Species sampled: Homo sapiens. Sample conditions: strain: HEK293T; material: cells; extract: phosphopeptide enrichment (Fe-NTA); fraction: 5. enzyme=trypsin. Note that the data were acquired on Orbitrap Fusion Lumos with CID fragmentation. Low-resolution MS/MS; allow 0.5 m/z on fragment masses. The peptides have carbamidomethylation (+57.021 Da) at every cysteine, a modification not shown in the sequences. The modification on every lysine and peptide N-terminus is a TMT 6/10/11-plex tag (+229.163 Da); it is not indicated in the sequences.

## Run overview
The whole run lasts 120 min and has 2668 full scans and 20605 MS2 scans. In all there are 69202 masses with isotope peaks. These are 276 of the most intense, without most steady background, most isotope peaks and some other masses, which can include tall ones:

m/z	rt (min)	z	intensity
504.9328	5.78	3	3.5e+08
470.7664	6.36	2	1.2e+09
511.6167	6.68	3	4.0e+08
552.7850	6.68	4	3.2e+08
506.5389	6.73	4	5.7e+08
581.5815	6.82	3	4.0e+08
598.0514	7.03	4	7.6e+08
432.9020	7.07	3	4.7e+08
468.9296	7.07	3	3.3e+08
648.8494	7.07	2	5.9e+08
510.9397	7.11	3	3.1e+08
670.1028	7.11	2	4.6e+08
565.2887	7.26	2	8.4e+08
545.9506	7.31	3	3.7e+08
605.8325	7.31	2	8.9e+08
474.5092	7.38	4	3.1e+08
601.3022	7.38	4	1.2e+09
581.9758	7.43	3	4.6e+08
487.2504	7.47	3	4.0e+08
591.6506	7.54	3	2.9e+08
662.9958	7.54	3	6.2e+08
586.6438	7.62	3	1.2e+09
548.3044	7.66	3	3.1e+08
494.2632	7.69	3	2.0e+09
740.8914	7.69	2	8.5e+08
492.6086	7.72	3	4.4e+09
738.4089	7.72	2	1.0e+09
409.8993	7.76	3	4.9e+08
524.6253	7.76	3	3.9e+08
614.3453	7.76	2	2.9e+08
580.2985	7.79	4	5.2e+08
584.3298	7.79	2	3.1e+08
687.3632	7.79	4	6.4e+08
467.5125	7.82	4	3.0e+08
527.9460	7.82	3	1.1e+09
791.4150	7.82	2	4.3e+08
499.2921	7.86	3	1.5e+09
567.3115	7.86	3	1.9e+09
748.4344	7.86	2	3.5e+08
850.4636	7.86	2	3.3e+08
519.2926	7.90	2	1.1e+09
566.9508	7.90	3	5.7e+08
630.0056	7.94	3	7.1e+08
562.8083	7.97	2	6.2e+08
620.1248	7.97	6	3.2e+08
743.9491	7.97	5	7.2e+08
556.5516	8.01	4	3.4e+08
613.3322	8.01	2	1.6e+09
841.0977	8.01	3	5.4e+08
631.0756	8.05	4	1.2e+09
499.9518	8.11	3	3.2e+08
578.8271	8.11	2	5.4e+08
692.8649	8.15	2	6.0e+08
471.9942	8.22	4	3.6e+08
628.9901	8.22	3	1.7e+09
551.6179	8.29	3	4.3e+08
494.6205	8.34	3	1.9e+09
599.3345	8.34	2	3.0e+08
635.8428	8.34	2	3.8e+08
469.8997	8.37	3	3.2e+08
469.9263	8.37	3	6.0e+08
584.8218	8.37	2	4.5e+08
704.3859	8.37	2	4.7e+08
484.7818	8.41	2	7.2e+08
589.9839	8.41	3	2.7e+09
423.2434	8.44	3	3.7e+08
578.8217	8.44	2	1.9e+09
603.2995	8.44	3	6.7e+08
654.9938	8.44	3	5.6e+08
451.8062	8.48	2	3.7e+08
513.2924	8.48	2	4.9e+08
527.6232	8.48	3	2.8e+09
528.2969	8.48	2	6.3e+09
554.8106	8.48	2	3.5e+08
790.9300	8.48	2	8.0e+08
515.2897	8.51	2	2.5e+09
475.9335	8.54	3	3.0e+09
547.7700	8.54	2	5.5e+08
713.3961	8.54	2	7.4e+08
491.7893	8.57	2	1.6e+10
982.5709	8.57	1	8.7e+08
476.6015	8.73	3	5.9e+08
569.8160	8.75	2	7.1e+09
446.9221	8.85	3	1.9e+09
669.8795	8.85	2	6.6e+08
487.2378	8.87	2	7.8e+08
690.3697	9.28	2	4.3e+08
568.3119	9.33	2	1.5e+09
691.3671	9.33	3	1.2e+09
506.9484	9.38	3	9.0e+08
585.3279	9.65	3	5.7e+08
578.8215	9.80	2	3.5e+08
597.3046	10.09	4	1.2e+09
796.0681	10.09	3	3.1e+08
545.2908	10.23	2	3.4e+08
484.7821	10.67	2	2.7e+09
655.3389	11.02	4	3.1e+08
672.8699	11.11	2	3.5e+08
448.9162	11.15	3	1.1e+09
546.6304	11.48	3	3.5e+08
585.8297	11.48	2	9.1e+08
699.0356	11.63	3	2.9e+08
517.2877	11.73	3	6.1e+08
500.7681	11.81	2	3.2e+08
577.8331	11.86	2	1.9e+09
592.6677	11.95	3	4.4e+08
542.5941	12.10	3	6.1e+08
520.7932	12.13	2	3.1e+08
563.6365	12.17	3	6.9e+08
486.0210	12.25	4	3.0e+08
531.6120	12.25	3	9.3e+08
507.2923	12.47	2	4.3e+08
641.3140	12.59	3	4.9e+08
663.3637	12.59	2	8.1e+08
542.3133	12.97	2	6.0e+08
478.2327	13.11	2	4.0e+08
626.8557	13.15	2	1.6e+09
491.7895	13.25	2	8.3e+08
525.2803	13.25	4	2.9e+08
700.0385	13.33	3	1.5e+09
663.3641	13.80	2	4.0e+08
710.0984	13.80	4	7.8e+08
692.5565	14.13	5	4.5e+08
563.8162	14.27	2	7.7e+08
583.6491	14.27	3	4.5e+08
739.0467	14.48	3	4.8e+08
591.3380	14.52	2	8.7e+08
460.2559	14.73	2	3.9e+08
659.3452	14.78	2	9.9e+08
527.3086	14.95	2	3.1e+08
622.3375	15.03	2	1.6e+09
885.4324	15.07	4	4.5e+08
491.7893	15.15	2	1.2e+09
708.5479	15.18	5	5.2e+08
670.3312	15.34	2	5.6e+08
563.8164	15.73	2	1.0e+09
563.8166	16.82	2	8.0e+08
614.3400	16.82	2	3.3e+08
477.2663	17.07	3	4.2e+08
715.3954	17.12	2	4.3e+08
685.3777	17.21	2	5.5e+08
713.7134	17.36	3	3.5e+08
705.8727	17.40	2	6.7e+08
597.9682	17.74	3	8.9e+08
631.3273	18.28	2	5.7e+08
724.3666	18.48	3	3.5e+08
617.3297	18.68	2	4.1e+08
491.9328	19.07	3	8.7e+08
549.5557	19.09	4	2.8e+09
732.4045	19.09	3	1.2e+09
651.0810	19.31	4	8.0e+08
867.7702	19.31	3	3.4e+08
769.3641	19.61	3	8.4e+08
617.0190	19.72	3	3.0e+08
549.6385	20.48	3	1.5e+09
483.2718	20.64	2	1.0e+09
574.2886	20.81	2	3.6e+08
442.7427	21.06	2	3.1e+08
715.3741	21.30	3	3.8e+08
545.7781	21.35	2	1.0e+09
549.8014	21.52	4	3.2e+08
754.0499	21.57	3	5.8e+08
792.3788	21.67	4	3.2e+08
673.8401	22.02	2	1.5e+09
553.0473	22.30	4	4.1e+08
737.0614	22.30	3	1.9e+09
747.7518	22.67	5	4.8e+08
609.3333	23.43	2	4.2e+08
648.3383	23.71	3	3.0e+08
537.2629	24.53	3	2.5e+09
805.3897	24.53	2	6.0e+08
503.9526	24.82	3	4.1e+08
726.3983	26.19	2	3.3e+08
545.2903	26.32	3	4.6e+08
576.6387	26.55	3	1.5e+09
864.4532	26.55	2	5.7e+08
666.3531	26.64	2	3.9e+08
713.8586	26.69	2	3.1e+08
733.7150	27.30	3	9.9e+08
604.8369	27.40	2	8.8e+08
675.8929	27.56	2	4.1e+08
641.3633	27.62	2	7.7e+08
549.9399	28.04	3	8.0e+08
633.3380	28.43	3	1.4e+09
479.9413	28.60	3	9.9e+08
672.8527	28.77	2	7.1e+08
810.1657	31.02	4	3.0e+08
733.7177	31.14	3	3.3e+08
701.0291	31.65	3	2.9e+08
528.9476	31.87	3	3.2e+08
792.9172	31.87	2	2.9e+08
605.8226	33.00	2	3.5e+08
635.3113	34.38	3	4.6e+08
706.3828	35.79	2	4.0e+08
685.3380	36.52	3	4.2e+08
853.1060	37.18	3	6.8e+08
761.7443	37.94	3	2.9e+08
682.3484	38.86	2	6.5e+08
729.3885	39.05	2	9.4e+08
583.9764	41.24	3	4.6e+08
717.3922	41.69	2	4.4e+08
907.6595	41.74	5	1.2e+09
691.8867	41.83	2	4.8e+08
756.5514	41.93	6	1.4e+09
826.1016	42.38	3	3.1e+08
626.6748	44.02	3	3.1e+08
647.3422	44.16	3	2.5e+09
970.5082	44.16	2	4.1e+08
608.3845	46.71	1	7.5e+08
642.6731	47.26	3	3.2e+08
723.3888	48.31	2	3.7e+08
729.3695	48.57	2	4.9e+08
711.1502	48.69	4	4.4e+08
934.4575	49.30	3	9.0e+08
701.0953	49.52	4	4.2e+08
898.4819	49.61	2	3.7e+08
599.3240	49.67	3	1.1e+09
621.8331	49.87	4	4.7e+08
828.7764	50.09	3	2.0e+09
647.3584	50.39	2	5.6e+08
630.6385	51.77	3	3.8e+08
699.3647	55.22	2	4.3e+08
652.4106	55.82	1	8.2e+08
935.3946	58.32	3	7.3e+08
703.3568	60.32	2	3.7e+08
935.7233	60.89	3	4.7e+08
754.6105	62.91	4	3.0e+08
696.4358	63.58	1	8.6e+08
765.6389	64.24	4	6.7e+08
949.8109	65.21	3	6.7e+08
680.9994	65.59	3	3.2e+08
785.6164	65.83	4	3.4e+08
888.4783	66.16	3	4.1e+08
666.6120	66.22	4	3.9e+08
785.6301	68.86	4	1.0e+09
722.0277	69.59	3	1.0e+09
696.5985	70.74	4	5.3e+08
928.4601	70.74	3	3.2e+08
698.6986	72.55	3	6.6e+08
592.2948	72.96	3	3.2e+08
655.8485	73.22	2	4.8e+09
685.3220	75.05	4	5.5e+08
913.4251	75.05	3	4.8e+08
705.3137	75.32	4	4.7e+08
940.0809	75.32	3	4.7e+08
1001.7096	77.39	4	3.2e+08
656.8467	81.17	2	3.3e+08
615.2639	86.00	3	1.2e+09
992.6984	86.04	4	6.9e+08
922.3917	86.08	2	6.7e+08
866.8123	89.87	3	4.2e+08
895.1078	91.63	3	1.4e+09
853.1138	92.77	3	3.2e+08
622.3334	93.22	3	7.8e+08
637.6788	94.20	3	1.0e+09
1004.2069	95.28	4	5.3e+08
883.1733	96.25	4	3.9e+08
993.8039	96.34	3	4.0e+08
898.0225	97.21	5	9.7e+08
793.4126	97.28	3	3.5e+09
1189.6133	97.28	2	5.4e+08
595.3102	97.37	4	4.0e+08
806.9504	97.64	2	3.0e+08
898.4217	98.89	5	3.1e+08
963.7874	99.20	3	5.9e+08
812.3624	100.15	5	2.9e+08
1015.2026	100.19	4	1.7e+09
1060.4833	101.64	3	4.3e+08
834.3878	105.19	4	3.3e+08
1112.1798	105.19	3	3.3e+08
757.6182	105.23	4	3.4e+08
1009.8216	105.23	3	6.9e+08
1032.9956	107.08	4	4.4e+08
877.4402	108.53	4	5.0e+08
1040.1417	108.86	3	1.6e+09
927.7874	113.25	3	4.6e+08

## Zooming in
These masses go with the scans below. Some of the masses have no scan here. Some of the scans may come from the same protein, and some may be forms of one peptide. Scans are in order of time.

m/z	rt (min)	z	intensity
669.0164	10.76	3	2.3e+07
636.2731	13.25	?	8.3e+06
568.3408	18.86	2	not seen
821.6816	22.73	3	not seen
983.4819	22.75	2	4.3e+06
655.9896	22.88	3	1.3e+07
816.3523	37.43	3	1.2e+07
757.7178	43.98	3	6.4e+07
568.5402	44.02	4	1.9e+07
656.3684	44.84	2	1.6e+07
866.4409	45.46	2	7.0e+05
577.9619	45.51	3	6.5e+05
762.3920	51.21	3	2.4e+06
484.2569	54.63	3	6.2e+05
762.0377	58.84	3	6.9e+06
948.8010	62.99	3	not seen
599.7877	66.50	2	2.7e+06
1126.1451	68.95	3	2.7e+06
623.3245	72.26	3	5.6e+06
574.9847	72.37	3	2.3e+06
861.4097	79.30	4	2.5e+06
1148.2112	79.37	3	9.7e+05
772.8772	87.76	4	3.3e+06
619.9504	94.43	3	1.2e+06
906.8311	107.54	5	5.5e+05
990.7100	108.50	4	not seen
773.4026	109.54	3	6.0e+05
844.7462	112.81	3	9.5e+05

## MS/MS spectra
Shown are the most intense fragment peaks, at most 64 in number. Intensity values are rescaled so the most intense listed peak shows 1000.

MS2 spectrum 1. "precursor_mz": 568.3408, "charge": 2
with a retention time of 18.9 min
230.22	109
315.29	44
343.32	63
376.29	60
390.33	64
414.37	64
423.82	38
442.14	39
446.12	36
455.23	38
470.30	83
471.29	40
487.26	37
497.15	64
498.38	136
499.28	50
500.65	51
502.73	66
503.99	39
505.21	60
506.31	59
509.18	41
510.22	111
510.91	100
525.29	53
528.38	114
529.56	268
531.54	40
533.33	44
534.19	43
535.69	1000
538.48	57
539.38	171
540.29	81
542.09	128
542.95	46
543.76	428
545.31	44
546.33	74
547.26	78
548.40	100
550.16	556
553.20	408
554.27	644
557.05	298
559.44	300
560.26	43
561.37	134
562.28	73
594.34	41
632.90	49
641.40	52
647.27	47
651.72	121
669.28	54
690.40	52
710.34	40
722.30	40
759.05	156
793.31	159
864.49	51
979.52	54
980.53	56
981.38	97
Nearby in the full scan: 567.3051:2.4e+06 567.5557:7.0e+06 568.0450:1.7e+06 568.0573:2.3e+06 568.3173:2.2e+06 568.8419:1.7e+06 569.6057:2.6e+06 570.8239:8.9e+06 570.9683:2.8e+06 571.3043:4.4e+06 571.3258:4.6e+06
Ranking: no peptide assigned

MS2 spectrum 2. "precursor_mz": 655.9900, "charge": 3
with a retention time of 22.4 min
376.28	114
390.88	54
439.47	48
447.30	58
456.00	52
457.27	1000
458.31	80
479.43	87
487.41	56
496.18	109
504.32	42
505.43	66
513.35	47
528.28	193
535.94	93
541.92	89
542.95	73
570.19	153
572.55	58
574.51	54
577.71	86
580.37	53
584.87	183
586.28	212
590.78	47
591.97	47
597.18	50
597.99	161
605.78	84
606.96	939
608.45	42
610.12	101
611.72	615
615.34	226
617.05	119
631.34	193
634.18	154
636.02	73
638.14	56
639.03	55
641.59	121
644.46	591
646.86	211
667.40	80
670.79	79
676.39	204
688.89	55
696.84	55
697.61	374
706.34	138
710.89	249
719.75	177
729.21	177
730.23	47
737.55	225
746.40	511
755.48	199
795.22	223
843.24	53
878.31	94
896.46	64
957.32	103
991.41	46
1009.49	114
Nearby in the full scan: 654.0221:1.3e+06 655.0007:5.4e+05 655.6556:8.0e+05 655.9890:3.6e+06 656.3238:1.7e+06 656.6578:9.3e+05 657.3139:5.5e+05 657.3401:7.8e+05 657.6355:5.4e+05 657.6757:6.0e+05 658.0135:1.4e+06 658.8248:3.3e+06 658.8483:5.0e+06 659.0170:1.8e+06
Ranking:
- T[Phospho]PSTVTLNNNSAPANR [0.40]
- TPS[Phospho]TVTLNNNSAPANR [0.40]
- TPST[Phospho]VTLNNNSAPANR [0.15]
These differ only in where the modification sits.
Peak identities (best match): {"y4": 457.27, "y4 M+1": 458.31, "y9^2": 479.43, "b8-H3PO4^2": 513.35, "y5": 528.28, "y10^2": 535.94, "y11^2": 586.28, "y6": 615.34, "y12^2": 636.02, "b10-H2O^2": 667.40, "b11-H3PO4^2": 670.79, "b10^2": 676.39, "b12-H3PO4^2": 706.34, "b11-H2O^2": 710.89, "b11^2": 719.75, "y7": 729.21, "y7 M+1": 730.23, "b12-H2O^2": 746.40, "b12^2": 755.48, "b6": 896.46, "y9": 957.32, "b7-H2O": 991.41, "b7": 1009.49}

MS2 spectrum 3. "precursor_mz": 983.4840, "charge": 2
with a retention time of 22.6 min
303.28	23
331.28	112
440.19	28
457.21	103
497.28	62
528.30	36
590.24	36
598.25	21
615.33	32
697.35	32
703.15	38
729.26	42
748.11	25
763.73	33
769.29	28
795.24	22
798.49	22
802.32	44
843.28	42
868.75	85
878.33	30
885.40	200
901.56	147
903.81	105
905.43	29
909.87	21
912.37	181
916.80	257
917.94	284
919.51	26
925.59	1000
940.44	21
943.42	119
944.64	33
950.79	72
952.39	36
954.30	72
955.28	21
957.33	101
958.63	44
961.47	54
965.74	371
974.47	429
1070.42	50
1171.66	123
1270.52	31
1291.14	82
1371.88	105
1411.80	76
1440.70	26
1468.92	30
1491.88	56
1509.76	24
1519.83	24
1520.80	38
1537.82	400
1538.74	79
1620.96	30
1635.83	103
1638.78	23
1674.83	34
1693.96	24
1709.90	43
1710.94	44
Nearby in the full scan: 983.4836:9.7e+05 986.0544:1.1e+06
Ranking:
- TPS[Phospho]TVTLNNNSAPANR [0.95]
Peak identities: {"a1": 303.28, "b1": 331.28, "y4-NH3": 440.19, "y4": 457.21, "b3-H3PO4": 497.28, "y5": 528.30, "y6": 615.33, "b5-H3PO4": 697.35, "b6-H3PO4": 798.49, "b6-H2O": 878.33, "y9-NH3": 940.44, "y9": 957.33, "p-H2O^2": 974.47, "y11": 1171.66, "y13": 1371.88, "b12-H3PO4": 1411.80, "y14-H3PO4": 1440.70, "b12-H2O": 1491.88, "b12": 1509.76, "y14-H2O": 1520.80, "y15-H3PO4": 1537.82, "y15": 1635.83, "b15-H3PO4": 1693.96}

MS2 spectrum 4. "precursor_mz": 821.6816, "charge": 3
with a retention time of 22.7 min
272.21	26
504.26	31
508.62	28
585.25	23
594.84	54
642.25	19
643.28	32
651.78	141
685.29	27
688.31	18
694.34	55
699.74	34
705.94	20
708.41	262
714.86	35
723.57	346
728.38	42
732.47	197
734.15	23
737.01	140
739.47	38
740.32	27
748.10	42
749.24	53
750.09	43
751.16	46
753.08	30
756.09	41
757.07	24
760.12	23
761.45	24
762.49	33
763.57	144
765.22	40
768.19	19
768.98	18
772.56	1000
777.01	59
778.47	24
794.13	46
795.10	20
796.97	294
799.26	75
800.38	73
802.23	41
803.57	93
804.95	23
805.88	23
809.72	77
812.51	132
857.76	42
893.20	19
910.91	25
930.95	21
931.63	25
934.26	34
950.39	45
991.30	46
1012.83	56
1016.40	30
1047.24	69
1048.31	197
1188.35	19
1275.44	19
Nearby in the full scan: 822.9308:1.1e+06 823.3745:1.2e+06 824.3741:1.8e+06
Ranking:
- HSMGPGGYGDNLGGGQM[Oxidation]YS[Phospho]PR [0.99]
Peak identities: {"y2": 272.21, "y4-H3PO4": 504.26, "b10^2": 594.84, "b4": 642.25, "b11^2": 651.78, "b12^2": 708.41, "b13^2": 737.01, "b5": 739.47, "y5": 749.24, "b14^2": 765.22, "y14-H2O^2": 796.97, "b16^2": 857.76, "y8-H3PO4": 893.20, "y7": 934.26, "y9-H3PO4": 950.39, "y8": 991.30, "b18^2": 1012.83, "b8": 1016.40, "y9": 1048.31, "y11": 1275.44}

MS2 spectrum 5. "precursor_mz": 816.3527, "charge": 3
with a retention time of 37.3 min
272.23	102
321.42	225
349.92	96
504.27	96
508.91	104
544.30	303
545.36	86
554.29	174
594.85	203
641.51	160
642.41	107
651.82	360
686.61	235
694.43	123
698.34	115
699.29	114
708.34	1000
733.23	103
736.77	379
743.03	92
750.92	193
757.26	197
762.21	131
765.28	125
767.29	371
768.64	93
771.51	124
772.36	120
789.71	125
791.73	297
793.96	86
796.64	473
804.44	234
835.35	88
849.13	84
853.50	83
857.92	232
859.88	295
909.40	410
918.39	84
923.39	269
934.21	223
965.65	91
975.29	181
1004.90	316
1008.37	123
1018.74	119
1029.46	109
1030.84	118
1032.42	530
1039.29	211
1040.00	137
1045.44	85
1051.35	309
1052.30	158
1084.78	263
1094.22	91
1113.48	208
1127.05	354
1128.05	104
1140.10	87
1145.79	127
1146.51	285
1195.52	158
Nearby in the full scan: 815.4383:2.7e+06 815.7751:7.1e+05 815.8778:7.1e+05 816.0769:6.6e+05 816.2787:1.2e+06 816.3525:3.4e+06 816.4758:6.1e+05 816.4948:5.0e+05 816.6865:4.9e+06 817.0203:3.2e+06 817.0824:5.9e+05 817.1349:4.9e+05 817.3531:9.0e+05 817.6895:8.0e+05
Relative to scan 4, this peptide measures about 15.99 Da lighter. Shared peaks include scan 4's b10^2, b11^2, b12^2, b13^2, b14^2, b16^2 and y2. Moved by the same mass, divided by the ion's charge: scan 4's b18^2 to 1004.90, y5 to 733.23, y7 to 918.39, y8 to 975.29, y9 to 1032.42.
Ranking:
- HSMGPGGYGDNLGGGQMYS[Phospho]PR [0.98]
Peak identities: {"y2": 272.23, "y4-H3PO4": 504.27, "b8^2": 508.91, "b10^2": 594.85, "b11^2": 651.82, "b12^2": 708.34, "y5": 733.23, "b13^2": 736.77, "b14^2": 765.28, "b15^2": 793.96, "b6": 796.64, "b7-H2O": 835.35, "b16-H2O^2": 849.13, "b7": 853.50, "b16^2": 857.92, "y7": 918.39, "y8": 975.29, "b18^2": 1004.90, "y9": 1032.42}

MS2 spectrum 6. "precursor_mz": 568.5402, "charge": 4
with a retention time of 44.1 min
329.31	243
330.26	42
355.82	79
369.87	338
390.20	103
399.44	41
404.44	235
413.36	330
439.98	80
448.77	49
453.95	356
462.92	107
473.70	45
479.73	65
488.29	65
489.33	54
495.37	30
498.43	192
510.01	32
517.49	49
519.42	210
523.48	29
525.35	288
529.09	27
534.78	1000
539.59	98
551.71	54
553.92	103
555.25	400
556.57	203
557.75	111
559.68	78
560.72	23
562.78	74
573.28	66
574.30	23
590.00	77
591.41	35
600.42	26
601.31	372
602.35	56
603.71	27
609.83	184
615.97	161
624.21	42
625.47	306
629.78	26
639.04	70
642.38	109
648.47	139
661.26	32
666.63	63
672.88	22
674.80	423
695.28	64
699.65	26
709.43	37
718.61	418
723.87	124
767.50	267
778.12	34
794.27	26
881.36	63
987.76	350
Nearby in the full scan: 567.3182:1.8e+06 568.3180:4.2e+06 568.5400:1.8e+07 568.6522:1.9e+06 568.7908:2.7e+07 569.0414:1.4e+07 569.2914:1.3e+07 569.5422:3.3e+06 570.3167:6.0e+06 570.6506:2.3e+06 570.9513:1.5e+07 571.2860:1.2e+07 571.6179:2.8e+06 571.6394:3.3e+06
Ranking:
- SGGGLHSVAEGVRLS[Phospho]PEPGR [0.99]
Peak identities: {"y3": 329.31, "b6^2": 369.87, "b7^2": 413.36, "b8^2": 462.92, "b4": 488.29, "b9^2": 498.43, "b10-H2O^2": 553.92, "y5": 555.25, "b11^2": 591.41, "b5": 601.31, "b5 M+1": 602.35, "b17-H3PO4^3": 615.97, "y6-H3PO4": 624.21, "y12-H3PO4^2": 625.47, "y12^2 or y13-H3PO4^2": 674.80, "y14-H3PO4^2 or b13^2": 718.61, "y13^2": 723.87, "y14^2": 767.50}

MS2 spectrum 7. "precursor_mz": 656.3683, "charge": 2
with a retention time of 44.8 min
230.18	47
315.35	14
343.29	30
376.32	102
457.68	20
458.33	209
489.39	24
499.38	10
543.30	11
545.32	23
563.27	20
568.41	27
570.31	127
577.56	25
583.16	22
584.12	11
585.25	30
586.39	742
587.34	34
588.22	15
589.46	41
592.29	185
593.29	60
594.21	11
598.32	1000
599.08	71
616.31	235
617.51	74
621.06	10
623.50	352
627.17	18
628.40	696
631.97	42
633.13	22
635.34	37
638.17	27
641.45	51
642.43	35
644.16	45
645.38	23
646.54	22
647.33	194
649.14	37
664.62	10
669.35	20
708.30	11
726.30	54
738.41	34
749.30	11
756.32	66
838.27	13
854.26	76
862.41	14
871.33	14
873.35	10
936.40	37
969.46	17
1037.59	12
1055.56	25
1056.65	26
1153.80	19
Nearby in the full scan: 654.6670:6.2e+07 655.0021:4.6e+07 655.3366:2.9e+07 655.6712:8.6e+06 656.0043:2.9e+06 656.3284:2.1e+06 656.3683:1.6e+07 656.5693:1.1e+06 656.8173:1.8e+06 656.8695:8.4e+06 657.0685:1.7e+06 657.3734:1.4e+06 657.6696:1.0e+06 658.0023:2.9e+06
Ranking:
- LDST[Phospho]PLK [0.95]
Peak identities: {"b1": 343.29, "y1": 376.32, "b2": 458.33, "y2": 489.39, "b3": 545.32, "y3-H2O": 568.41, "y3": 586.39, "y3 M+1": 587.34, "b4-H3PO4": 628.40, "p-H2O^2": 647.33, "y4-H3PO4": 669.35, "b4": 726.30, "y5-H3PO4": 756.32, "b6": 936.40}

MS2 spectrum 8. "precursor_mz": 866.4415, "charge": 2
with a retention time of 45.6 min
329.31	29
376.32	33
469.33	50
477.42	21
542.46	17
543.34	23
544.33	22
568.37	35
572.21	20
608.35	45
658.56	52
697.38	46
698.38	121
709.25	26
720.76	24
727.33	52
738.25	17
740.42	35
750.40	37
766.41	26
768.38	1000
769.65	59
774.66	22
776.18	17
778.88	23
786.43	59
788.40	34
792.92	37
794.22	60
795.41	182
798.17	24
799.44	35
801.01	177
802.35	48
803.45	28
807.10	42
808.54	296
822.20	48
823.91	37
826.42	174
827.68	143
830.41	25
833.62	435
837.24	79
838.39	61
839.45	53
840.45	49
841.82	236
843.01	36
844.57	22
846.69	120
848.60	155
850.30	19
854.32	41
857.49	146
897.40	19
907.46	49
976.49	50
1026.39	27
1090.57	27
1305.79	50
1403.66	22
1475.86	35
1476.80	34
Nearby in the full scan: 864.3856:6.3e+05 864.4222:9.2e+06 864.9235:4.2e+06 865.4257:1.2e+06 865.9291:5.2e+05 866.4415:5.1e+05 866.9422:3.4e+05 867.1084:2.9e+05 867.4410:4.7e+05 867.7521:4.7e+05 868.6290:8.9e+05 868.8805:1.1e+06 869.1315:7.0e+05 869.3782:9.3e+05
Ranking:
- VSQNS[Phospho]LGEMTK [0.98]
Peak identities: {"b1": 329.31, "y1": 376.32, "y2": 477.42, "y3": 608.35, "b5-H3PO4": 727.33, "b5-NH3": 808.54, "p-H2O^2": 857.49, "b7-H3PO4": 897.40, "y6": 907.46, "y7-H3PO4": 976.49, "b8-H3PO4": 1026.39, "y8-H3PO4": 1090.57, "y10-H3PO4": 1305.79, "y10": 1403.66}

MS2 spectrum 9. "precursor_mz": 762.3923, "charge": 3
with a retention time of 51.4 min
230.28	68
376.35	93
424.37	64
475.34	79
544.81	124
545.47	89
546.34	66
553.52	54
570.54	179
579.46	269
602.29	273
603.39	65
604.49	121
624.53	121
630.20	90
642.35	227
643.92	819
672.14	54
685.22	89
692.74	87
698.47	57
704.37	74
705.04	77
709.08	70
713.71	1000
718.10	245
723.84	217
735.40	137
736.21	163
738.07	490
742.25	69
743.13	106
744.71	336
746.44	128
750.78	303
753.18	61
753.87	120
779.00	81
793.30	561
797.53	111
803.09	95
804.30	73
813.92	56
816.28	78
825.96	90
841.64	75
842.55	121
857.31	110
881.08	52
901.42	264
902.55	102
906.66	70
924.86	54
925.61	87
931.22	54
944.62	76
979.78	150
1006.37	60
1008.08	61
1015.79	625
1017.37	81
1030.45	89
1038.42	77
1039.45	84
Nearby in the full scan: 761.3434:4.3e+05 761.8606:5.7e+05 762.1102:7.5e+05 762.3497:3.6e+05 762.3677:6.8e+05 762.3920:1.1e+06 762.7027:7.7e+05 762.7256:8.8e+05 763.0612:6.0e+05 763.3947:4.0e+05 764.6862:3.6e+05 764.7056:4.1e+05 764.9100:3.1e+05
Ranking:
- AWDKES[Phospho]EPAEEVK [0.99]
Peak identities: {"y1": 376.35, "y2": 475.34, "b5^2": 544.81, "b6-H3PO4^2": 579.46, "b3": 602.29, "b3 M+1": 603.39, "y3": 604.49, "b7-H3PO4^2": 643.92, "b7^2 or b8-H3PO4^2": 692.74, "y10-H3PO4^2": 793.30, "b10^2": 841.64, "y10^2": 842.55, "b11-H3PO4^2": 857.31, "y6": 901.42, "y6 M+1": 902.55, "b12-H3PO4^2": 906.66, "y7": 1030.45}

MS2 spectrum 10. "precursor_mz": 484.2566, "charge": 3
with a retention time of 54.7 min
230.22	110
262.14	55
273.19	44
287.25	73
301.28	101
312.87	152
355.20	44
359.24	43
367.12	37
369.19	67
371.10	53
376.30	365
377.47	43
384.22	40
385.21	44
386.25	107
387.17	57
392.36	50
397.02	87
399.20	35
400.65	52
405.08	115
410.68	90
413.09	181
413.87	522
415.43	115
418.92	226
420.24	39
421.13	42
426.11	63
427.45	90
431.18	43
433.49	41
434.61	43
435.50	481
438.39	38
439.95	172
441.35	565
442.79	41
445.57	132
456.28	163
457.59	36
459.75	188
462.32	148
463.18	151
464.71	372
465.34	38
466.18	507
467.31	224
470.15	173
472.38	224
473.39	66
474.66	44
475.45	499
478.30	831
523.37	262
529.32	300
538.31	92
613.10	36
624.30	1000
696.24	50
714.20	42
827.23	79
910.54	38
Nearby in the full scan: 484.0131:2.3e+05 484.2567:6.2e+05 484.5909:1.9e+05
Ranking:
- S[Phospho]SETLTFK [0.50]
- SS[Phospho]ETLTFK [0.35]
- SSET[Phospho]LTFK [0.15]
These differ only in where the modification sits.
Peak identities (best match): {"y3^2": 312.87, "y1-NH3": 359.24, "y1": 376.30, "y1 M+1": 377.47, "b2-H3PO4": 386.25, "b1": 397.02, "b6^2": 464.71, "b2-H2O": 466.18, "p-H2O^3": 478.30, "y2": 523.37, "b7-H2O^2": 529.32, "b7^2": 538.31, "y3": 624.30, "b4": 714.20}

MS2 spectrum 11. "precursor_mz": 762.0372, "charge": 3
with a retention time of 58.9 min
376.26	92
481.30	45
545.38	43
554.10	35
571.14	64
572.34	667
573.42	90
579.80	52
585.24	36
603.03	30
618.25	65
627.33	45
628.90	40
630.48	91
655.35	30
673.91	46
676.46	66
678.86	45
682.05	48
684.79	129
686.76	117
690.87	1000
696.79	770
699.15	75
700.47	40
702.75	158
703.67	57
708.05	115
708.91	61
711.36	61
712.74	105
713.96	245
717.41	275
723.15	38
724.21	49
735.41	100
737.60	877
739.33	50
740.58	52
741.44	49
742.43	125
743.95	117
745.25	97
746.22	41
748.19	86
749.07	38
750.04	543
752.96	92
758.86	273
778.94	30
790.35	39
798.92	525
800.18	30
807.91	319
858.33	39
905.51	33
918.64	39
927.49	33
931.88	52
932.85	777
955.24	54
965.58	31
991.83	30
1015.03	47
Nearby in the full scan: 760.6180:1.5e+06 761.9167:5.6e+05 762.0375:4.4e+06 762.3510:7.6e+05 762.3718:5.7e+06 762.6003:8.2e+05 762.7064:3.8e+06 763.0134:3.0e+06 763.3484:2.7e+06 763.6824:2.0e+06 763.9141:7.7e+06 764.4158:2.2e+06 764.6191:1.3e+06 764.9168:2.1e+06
Ranking:
- EAAGFLDRS[Phospho]TSST[Phospho]PVK [0.85]
- EAAGFLDRST[Phospho]SST[Phospho]PVK [0.05]
These differ only in where the modification sits.
Peak identities (best match): {"y1": 376.26, "b8^2": 545.38, "y3": 572.34, "y3 M+1": 573.42, "b9-H3PO4^2": 579.80, "y9-H3PO4^2": 627.33, "b9^2": 628.90, "b10-H3PO4^2": 630.48, "y4-H3PO4": 655.35, "b11-H3PO4^2": 673.91, "y9^2": 676.46, "y10-H3PO4^2": 684.79, "b11-H2O^2": 713.96, "b12-H3PO4^2": 717.41, "y4-H2O": 735.41, "y5-H3PO4": 742.43, "b13-H3PO4^2": 807.91, "y6": 927.49}

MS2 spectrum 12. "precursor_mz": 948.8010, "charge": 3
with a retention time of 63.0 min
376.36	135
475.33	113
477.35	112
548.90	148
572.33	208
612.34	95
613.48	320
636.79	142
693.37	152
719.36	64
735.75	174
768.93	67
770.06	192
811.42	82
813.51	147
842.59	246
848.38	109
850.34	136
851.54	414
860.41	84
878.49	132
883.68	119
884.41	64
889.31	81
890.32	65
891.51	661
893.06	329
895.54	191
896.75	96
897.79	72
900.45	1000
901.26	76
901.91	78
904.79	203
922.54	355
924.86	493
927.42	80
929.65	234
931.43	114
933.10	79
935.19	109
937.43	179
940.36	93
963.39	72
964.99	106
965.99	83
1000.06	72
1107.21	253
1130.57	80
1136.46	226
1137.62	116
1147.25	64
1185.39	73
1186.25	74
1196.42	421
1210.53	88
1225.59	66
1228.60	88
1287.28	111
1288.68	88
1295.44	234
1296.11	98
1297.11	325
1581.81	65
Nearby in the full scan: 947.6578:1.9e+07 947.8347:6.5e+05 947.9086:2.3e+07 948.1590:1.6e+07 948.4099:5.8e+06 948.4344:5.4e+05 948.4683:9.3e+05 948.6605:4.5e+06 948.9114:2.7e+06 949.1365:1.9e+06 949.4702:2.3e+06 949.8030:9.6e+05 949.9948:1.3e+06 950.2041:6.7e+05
Ranking: unknown

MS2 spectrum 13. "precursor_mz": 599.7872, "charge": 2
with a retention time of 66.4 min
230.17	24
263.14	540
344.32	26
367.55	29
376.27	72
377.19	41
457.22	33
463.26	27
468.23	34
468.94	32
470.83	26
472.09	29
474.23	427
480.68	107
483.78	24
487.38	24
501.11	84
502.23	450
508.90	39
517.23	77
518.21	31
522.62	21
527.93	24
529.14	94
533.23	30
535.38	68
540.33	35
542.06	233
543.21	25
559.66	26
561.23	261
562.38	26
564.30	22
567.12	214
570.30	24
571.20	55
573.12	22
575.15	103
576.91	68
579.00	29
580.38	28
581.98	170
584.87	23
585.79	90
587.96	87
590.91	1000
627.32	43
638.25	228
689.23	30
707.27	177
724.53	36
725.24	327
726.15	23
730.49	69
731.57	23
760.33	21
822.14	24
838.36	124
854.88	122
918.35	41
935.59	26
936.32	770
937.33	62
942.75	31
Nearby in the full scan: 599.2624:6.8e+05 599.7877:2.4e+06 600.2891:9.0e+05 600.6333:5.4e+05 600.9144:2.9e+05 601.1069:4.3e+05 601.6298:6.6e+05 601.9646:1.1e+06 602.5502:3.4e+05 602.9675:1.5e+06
Ranking:
- S[Phospho]IGASPNPF [0.99]
Peak identities: {"y2": 263.14, "y4-NH3": 457.22, "y4": 474.23, "b4-H3PO4": 540.33, "y5": 561.23, "y5 M+1": 562.38, "b3": 567.12, "p-H2O^2": 590.91, "b5-H3PO4": 627.32, "b4": 638.25, "y7": 689.23, "b5-H2O": 707.27, "b6-H3PO4": 724.53, "b5": 725.24, "b5 M+1": 726.15, "b7-H3PO4": 838.36, "b7-H2O": 918.35, "b8-H3PO4": 935.59, "b7": 936.32, "b7 M+1": 937.33}

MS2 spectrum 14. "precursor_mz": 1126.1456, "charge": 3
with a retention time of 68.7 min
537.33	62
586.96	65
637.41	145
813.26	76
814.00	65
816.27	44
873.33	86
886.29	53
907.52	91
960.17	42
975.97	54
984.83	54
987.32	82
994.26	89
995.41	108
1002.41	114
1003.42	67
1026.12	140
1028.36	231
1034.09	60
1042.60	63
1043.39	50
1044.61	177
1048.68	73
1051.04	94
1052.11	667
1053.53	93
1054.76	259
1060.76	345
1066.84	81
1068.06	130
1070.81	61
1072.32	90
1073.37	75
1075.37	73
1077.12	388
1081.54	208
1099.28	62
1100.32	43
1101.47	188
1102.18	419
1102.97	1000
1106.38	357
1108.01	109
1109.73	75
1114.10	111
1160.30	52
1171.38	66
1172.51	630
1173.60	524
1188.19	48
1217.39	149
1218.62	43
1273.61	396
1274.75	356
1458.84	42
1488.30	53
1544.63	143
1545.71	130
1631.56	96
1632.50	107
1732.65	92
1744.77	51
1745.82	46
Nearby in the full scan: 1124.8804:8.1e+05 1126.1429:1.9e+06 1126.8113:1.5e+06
Ranking:
- ANGSWQEAVTPSSVTSPTEGPGS[Phospho]VHSDTS[Phospho]N picked at isotope +1 [0.20]
- ANGSWQEAVTPSSVTSPTEGPGSVHS[Phospho]DTS[Phospho]N picked at isotope +1 [0.15]
- ANGSWQEAVTPSSVTSPTEGPGS[Phospho]VHS[Phospho]DTSN picked at isotope +1 [0.10]
- ANGSWQEAVTPSSVTSPTEGPGS[Phospho]VHSDT[Phospho]SN picked at isotope +1 [0.10]
- anything else [0.45]
These differ only in where the modification sits.
Peak identities (best match): {"b10^2": 637.41, "y15^2": 816.27, "b6": 873.33, "b16-H2O^2 or y17-H2O^2": 907.52, "y19-H2O^2": 994.26, "b7": 1002.41, "y20^2": 1052.11, "y21-H3PO4^2": 1053.53, "y21^2": 1102.18, "y10": 1160.30, "b9": 1172.51, "b9 M+1": 1173.60, "y11": 1217.39, "b10": 1273.61, "b10 M+1": 1274.75, "b27^2": 1488.30, "b13 or y14": 1544.63, "y15": 1631.56, "y15 M+1": 1632.50, "y16": 1732.65, "b15": 1744.77, "b15 M+1": 1745.82}

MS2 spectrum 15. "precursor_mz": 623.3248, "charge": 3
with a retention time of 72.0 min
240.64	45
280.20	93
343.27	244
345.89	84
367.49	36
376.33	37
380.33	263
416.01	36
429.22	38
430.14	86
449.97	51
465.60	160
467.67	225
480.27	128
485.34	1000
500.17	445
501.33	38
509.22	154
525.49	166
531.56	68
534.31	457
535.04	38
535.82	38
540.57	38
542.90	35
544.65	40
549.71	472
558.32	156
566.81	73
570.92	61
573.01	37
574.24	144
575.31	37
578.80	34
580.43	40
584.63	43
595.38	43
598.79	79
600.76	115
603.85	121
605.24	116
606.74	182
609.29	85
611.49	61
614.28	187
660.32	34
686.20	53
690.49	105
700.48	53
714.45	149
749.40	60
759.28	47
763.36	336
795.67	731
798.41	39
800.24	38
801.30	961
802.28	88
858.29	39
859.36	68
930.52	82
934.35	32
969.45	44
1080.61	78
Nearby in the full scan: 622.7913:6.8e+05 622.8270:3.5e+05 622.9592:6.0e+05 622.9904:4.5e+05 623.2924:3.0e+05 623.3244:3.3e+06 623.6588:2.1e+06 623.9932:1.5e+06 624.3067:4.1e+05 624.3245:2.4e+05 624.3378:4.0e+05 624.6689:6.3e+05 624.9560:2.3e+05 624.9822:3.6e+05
Ranking:
- ASLGAGDPLS[Phospho]PLHPAR [0.99]
Peak identities: {"y3": 343.27, "y6^2": 345.89, "y7-H3PO4^2": 380.33, "y7^2": 429.22, "b8^2": 449.97, "y4": 480.27, "y9-H3PO4^2 or y8^2": 485.34, "y9-H2O^2": 525.49, "y9^2": 534.31, "y10-H3PO4^2": 542.90, "b4": 558.32, "y12-H3PO4^2": 606.74, "y6": 690.49, "b13-H3PO4^2": 714.45, "y7-H3PO4": 759.28, "b13^2": 763.36, "b15-H3PO4^2": 798.41, "b7": 801.30, "b7 M+1": 802.28, "b10-H3PO4": 1080.61}

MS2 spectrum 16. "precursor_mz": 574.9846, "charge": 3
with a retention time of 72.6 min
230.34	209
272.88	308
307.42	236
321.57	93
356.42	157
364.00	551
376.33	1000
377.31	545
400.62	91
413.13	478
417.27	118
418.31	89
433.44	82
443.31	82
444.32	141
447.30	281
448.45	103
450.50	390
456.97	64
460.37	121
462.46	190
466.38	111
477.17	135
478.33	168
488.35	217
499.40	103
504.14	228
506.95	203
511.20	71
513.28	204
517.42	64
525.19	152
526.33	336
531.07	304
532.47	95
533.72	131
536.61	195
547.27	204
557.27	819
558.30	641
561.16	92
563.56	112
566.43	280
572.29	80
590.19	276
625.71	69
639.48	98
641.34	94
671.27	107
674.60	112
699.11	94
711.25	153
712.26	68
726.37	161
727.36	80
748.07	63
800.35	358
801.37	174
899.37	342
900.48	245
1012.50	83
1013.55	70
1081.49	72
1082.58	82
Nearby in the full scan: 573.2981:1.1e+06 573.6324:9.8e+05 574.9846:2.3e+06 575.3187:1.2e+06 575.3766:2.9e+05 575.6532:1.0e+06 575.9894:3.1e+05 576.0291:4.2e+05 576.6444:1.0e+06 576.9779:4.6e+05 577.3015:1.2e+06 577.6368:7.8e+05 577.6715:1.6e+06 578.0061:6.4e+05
Ranking:
- NVEVEVLS[Phospho]PAK [0.99]
Peak identities: {"y3^2": 272.88, "y4^2": 356.42, "y5-H3PO4^2": 364.00, "y1": 376.33, "b5^2": 400.62, "y5^2": 413.13, "b2": 443.31, "y2": 447.30, "y2 M+1": 448.45, "b6^2": 450.50, "y6^2": 462.46, "b7^2": 506.95, "y3-H2O": 526.33, "b3": 572.29, "b8^2 or b9-H3PO4^2": 590.19, "b10-H3PO4^2": 625.71, "y9^2 or y10-H3PO4^2": 641.34, "b4": 671.27, "b10^2": 674.60, "y4": 711.25, "y4 M+1": 712.26, "y5-H3PO4": 726.37, "y5-H3PO4 M+1": 727.36, "b5": 800.35, "b5 M+1": 801.37, "b6": 899.37, "b6 M+1": 900.48, "b7": 1012.50, "b8-H3PO4": 1081.49}

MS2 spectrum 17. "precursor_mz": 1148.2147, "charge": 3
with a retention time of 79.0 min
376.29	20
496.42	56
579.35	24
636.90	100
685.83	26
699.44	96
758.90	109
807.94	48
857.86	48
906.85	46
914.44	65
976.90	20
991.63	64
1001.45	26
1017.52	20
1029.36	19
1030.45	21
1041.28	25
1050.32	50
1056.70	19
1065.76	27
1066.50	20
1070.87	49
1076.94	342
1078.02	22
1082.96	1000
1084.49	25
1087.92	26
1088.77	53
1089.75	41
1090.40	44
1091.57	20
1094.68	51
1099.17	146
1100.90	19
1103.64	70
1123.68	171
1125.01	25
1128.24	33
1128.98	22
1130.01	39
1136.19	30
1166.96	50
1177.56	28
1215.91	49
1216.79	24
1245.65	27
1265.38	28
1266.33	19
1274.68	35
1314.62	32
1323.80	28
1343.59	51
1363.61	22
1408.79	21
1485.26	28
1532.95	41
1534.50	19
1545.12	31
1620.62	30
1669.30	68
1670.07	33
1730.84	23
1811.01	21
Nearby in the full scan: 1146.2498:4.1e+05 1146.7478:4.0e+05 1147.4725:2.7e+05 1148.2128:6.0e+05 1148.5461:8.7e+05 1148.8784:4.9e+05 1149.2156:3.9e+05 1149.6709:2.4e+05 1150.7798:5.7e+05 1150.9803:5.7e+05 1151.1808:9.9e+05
Ranking:
- YQKLPS[Phospho]DEDES[Phospho]GTEESDNTPLLK [0.85]
- YQKLPS[Phospho]DEDESGT[Phospho]EESDNTPLLK [0.05]
These differ only in where the modification sits.
Peak identities (best match): {"y1": 376.29, "b4^2": 496.42, "b6-H3PO4^2": 579.35, "b7-H3PO4^2": 636.90, "b7^2": 685.83, "y4": 699.44, "b9-H3PO4^2": 758.90, "b9^2": 807.94, "b11-H3PO4^2": 906.85, "y6": 914.44, "b4": 991.63, "b5": 1088.77, "b5 M+1": 1089.75, "y17^2": 1094.68, "b14^2": 1099.17, "y18-H3PO4^2": 1128.98, "y19-H3PO4^2": 1177.56, "b17-H3PO4^2": 1215.91, "y9": 1245.65, "b19-H3PO4^2": 1323.80, "b19-H2O^2": 1363.61, "b22-H3PO4^2": 1485.26, "y12": 1532.95, "y14-H3PO4": 1730.84}

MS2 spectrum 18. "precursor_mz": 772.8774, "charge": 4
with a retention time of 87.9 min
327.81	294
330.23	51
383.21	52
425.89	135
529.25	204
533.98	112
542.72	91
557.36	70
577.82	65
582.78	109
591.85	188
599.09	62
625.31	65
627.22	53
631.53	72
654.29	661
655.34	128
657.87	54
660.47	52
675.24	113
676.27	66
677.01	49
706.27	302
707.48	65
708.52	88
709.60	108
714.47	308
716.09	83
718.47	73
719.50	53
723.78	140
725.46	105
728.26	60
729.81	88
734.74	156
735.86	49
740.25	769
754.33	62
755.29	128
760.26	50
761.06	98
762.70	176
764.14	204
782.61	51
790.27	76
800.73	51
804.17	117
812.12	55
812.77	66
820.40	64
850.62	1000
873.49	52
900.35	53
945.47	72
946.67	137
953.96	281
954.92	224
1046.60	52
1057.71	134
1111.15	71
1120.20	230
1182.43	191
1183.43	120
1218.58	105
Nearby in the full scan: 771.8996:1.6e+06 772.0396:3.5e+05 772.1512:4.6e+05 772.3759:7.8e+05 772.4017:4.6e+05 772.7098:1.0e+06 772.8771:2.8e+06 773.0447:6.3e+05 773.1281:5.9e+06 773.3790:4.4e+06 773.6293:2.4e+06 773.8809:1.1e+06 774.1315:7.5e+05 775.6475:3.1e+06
Ranking:
- TYET[Phospho]PPPSPGLDPTFSNQPVPPDAVR [0.70]
- TYETPPPS[Phospho]PGLDPTFSNQPVPPDAVR [0.10]
- T[Phospho]YETPPPSPGLDPTFSNQPVPPDAVR [0.05]
These differ only in where the modification sits.
Peak identities (best match): {"y6^2": 327.81, "y8^2": 425.89, "y5": 557.36, "y6": 654.29, "y6 M+1": 655.34, "b4-H3PO4": 706.27, "y13^2": 714.47, "b11^2": 725.46, "y14^2": 762.70, "b4": 804.17, "y15^2": 820.40, "y8": 850.62, "b6-H3PO4": 900.35, "y18^2": 953.96, "b18^2": 1120.20, "b8": 1182.43, "b8 M+1": 1183.43}

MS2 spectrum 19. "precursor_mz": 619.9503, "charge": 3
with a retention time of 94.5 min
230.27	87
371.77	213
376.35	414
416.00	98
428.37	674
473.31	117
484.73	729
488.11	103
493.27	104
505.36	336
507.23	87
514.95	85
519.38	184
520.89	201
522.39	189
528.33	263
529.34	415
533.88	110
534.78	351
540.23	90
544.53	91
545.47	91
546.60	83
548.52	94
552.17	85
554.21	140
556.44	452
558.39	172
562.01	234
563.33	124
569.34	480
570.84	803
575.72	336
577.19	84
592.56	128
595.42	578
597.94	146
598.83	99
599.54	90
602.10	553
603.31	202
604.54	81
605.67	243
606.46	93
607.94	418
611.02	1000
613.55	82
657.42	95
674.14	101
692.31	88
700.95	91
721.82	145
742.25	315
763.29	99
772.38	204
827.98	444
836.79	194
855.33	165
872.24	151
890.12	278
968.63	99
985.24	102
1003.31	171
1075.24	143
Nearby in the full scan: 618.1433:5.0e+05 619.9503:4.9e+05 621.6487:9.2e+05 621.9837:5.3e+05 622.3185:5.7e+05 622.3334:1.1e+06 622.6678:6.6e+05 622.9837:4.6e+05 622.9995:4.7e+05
Ranking:
- GIPNMLLSEEETES[Phospho] [0.65]
- GIPNMLLSEEET[Phospho]ES [0.35]
These differ only in where the modification sits.
Peak identities (best match): {"y3": 416.00, "b7^2": 484.73, "b8-H2O^2": 519.38, "b8^2": 528.33, "b4": 611.02, "b10^2": 657.42, "y5": 674.14, "b11^2": 721.82, "b5": 742.25, "b12^2": 772.38, "b13-H2O^2": 827.98, "b13^2": 836.79, "b6": 855.33, "y7": 890.12, "b7": 968.63, "y8": 1003.31}

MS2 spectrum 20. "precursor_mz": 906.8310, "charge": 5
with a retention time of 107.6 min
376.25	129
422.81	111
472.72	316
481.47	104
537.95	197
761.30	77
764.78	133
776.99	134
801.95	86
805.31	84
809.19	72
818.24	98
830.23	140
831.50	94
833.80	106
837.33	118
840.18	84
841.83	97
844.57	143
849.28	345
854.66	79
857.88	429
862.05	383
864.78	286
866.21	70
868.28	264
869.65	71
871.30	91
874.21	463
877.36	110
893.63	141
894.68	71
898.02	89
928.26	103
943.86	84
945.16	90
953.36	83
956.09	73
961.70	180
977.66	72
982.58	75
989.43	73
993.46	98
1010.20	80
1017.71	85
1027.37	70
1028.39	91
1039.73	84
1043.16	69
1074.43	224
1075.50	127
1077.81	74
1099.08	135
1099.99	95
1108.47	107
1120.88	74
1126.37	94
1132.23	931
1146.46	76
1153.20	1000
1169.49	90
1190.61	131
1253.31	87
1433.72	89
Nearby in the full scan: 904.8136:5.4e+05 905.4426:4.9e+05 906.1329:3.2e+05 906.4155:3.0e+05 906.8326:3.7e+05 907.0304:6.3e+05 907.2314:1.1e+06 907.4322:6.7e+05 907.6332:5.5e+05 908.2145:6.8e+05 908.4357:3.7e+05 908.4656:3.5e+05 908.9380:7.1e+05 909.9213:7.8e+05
Ranking: unknown

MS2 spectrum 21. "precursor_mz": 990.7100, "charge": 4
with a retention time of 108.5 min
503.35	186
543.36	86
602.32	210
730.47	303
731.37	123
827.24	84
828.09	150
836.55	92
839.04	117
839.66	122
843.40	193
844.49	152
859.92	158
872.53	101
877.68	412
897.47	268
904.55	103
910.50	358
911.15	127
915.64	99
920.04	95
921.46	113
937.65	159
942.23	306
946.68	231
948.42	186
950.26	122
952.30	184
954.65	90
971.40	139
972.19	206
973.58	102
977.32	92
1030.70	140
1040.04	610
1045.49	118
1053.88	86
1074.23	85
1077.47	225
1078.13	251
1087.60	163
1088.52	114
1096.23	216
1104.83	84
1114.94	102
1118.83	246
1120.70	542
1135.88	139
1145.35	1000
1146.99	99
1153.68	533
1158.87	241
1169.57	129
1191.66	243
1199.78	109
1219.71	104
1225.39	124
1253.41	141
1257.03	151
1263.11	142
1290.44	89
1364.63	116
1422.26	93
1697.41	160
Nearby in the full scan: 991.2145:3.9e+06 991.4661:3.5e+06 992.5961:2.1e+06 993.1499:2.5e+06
Ranking:
- KTS[Phospho]DDGGDS[Phospho]PEHDTDIPEVDLFQLQVNTLR [0.55]
- KT[Phospho]SDDGGDS[Phospho]PEHDTDIPEVDLFQLQVNTLR [0.30]
- KTSDDGGDS[Phospho]PEHDT[Phospho]DIPEVDLFQLQVNTLR [0.10]
These differ only in where the modification sits.
Peak identities (best match): {"y4": 503.35, "b5^2": 543.36, "y5": 602.32, "y6": 730.47, "y6 M+1": 731.37, "y14^2": 836.55, "y7": 843.40, "b4-H3PO4": 872.53, "b20^3": 910.50, "y23^3": 921.46, "b21^3": 948.42, "y8-NH3": 954.65, "b16-H3PO4^2": 1096.23, "y9 or y19-NH3^2": 1118.83, "b16^2": 1145.35, "b26^3": 1153.68, "y20^2": 1191.66, "b7": 1199.78}

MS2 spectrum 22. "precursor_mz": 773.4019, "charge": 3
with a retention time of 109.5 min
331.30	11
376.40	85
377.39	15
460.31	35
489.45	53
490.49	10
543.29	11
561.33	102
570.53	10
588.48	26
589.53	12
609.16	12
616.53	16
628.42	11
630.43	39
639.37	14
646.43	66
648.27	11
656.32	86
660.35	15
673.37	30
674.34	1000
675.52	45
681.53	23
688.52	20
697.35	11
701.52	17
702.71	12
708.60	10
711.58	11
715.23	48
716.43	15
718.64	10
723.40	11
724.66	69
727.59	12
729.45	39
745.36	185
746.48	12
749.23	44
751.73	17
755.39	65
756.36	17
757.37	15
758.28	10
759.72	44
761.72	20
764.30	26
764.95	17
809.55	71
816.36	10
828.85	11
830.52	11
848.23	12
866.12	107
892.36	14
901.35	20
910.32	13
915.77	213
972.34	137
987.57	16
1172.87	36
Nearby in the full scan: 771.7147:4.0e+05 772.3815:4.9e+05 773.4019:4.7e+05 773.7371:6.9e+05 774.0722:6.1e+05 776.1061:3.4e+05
Ranking:
- EASSAS[Phospho]QFEELEIVLK [0.45]
- EASS[Phospho]ASQFEELEIVLK [0.20]
- EAS[Phospho]SASQFEELEIVLK [0.20]
These differ only in where the modification sits.
Peak identities (best match): {"y1": 376.40, "y1 M+1": 377.39, "y3": 588.48, "y3 M+1": 589.53, "b10^2": 688.52, "b13^2": 866.12, "b14^2": 915.77, "b15^2": 972.34}

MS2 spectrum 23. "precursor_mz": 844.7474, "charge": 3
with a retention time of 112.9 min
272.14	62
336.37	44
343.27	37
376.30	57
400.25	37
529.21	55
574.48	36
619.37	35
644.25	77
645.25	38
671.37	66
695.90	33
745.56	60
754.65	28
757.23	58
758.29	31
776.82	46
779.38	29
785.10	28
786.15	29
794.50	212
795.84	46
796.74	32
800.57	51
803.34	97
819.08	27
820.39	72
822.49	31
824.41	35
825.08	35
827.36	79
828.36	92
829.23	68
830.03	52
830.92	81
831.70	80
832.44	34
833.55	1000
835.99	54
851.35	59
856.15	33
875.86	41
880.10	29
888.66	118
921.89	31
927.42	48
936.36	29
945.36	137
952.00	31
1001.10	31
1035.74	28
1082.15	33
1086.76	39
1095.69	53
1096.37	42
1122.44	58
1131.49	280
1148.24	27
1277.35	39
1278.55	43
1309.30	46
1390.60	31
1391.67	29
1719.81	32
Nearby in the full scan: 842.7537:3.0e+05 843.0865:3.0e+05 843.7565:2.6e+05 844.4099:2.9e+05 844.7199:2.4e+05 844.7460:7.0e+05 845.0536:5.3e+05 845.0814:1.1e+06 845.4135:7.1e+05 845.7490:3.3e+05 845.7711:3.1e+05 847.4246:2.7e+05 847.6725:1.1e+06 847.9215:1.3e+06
Ranking:
- TLNFS[Phospho]FEELNTLGLDEGAPR [0.75]
- T[Phospho]LNFSFEELNTLGLDEGAPR [0.20]
These differ only in where the modification sits.
Peak identities (best match): {"y2": 272.14, "y3": 343.27, "y4": 400.25, "y5": 529.21, "y6": 644.25, "y6 M+1": 645.25, "b11-H2O^2": 794.50, "b11^2": 803.34, "y15^2": 830.92, "b13^2": 888.66, "y9": 927.42, "b14^2": 945.36, "b18-H3PO4^2": 1082.15, "b17^2": 1095.69, "b7-NH3 or b18^2": 1131.49, "b9": 1390.60, "b9 M+1": 1391.67}

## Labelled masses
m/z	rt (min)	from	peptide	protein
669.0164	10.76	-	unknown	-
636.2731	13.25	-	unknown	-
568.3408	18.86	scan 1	unknown	-
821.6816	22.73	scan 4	HSMGPGGYGDNLGGGQM[Oxidation]YS[Phospho]PR	PBX2
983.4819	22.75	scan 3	TPS[Phospho]TVTLNNNSAPANR	KIDINS220
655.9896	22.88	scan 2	T[Phospho]PSTVTLNNNSAPANR (site uncertain)	KIDINS220
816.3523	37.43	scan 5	HSMGPGGYGDNLGGGQMYS[Phospho]PR	PBX2
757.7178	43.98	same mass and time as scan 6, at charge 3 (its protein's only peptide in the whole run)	SGGGLHSVAEGVRLS[Phospho]PEPGR	ZNHIT6 (rests on one peptide)
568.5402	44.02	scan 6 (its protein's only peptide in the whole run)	SGGGLHSVAEGVRLS[Phospho]PEPGR	ZNHIT6 (rests on one peptide)
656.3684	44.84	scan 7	LDST[Phospho]PLK	KATNA1
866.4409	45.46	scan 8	VSQNS[Phospho]LGEMTK	KIDINS220
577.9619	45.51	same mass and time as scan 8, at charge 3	VSQNS[Phospho]LGEMTK	KIDINS220
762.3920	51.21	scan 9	AWDKES[Phospho]EPAEEVK	POLA1
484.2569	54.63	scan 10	S[Phospho]SETLTFK (site uncertain)	DMAP1
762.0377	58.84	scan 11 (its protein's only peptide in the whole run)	EAAGFLDRS[Phospho]TSST[Phospho]PVK (site uncertain)	KAT14 (rests on one peptide)
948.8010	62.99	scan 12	unknown	-
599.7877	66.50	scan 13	S[Phospho]IGASPNPF	POLA1
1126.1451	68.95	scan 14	ANGSWQEAVTPSSVTSPTEGPGS[Phospho]VHSDTS[Phospho]N picked at isotope +1 (only a guess)	PBX2, if the peptide is right
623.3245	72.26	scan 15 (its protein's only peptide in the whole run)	ASLGAGDPLS[Phospho]PLHPAR	ISL1 (rests on one peptide)
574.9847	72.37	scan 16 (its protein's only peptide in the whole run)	NVEVEVLS[Phospho]PAK	ZNF518B (rests on one peptide)
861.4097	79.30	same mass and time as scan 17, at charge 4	YQKLPS[Phospho]DEDES[Phospho]GTEESDNTPLLK (site uncertain)	KIDINS220
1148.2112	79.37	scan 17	YQKLPS[Phospho]DEDES[Phospho]GTEESDNTPLLK (site uncertain)	KIDINS220
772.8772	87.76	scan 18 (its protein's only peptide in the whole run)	TYET[Phospho]PPPSPGLDPTFSNQPVPPDAVR (site uncertain)	MPP2 (rests on one peptide)
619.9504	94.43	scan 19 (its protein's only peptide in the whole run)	GIPNMLLSEEETES[Phospho] (site uncertain)	TRMT112 (rests on one peptide)
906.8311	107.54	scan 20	unknown	-
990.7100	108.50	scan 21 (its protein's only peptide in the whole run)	KTS[Phospho]DDGGDS[Phospho]PEHDTDIPEVDLFQLQVNTLR (site uncertain)	SAP30L (rests on one peptide)
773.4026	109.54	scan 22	EASSAS[Phospho]QFEELEIVLK (site uncertain)	KTN1
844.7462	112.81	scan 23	TLNFS[Phospho]FEELNTLGLDEGAPR (site uncertain)	KIDINS220

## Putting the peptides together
- Scans 2, 3, 8, 17 and 23: 4 peptides of Kinase D-interacting substrate of 220 kDa (KIDINS220, Q9ULH0). These scans cover residues 881-891, 1325-1344, 1516-1538 and 1679-1694 of its 1771 residues.
- Scans 9 and 13: 2 peptides of DNA polymerase alpha catalytic subunit (POLA1, P09884). These scans cover residues 186-194 and 272-284 of its 1462 residues.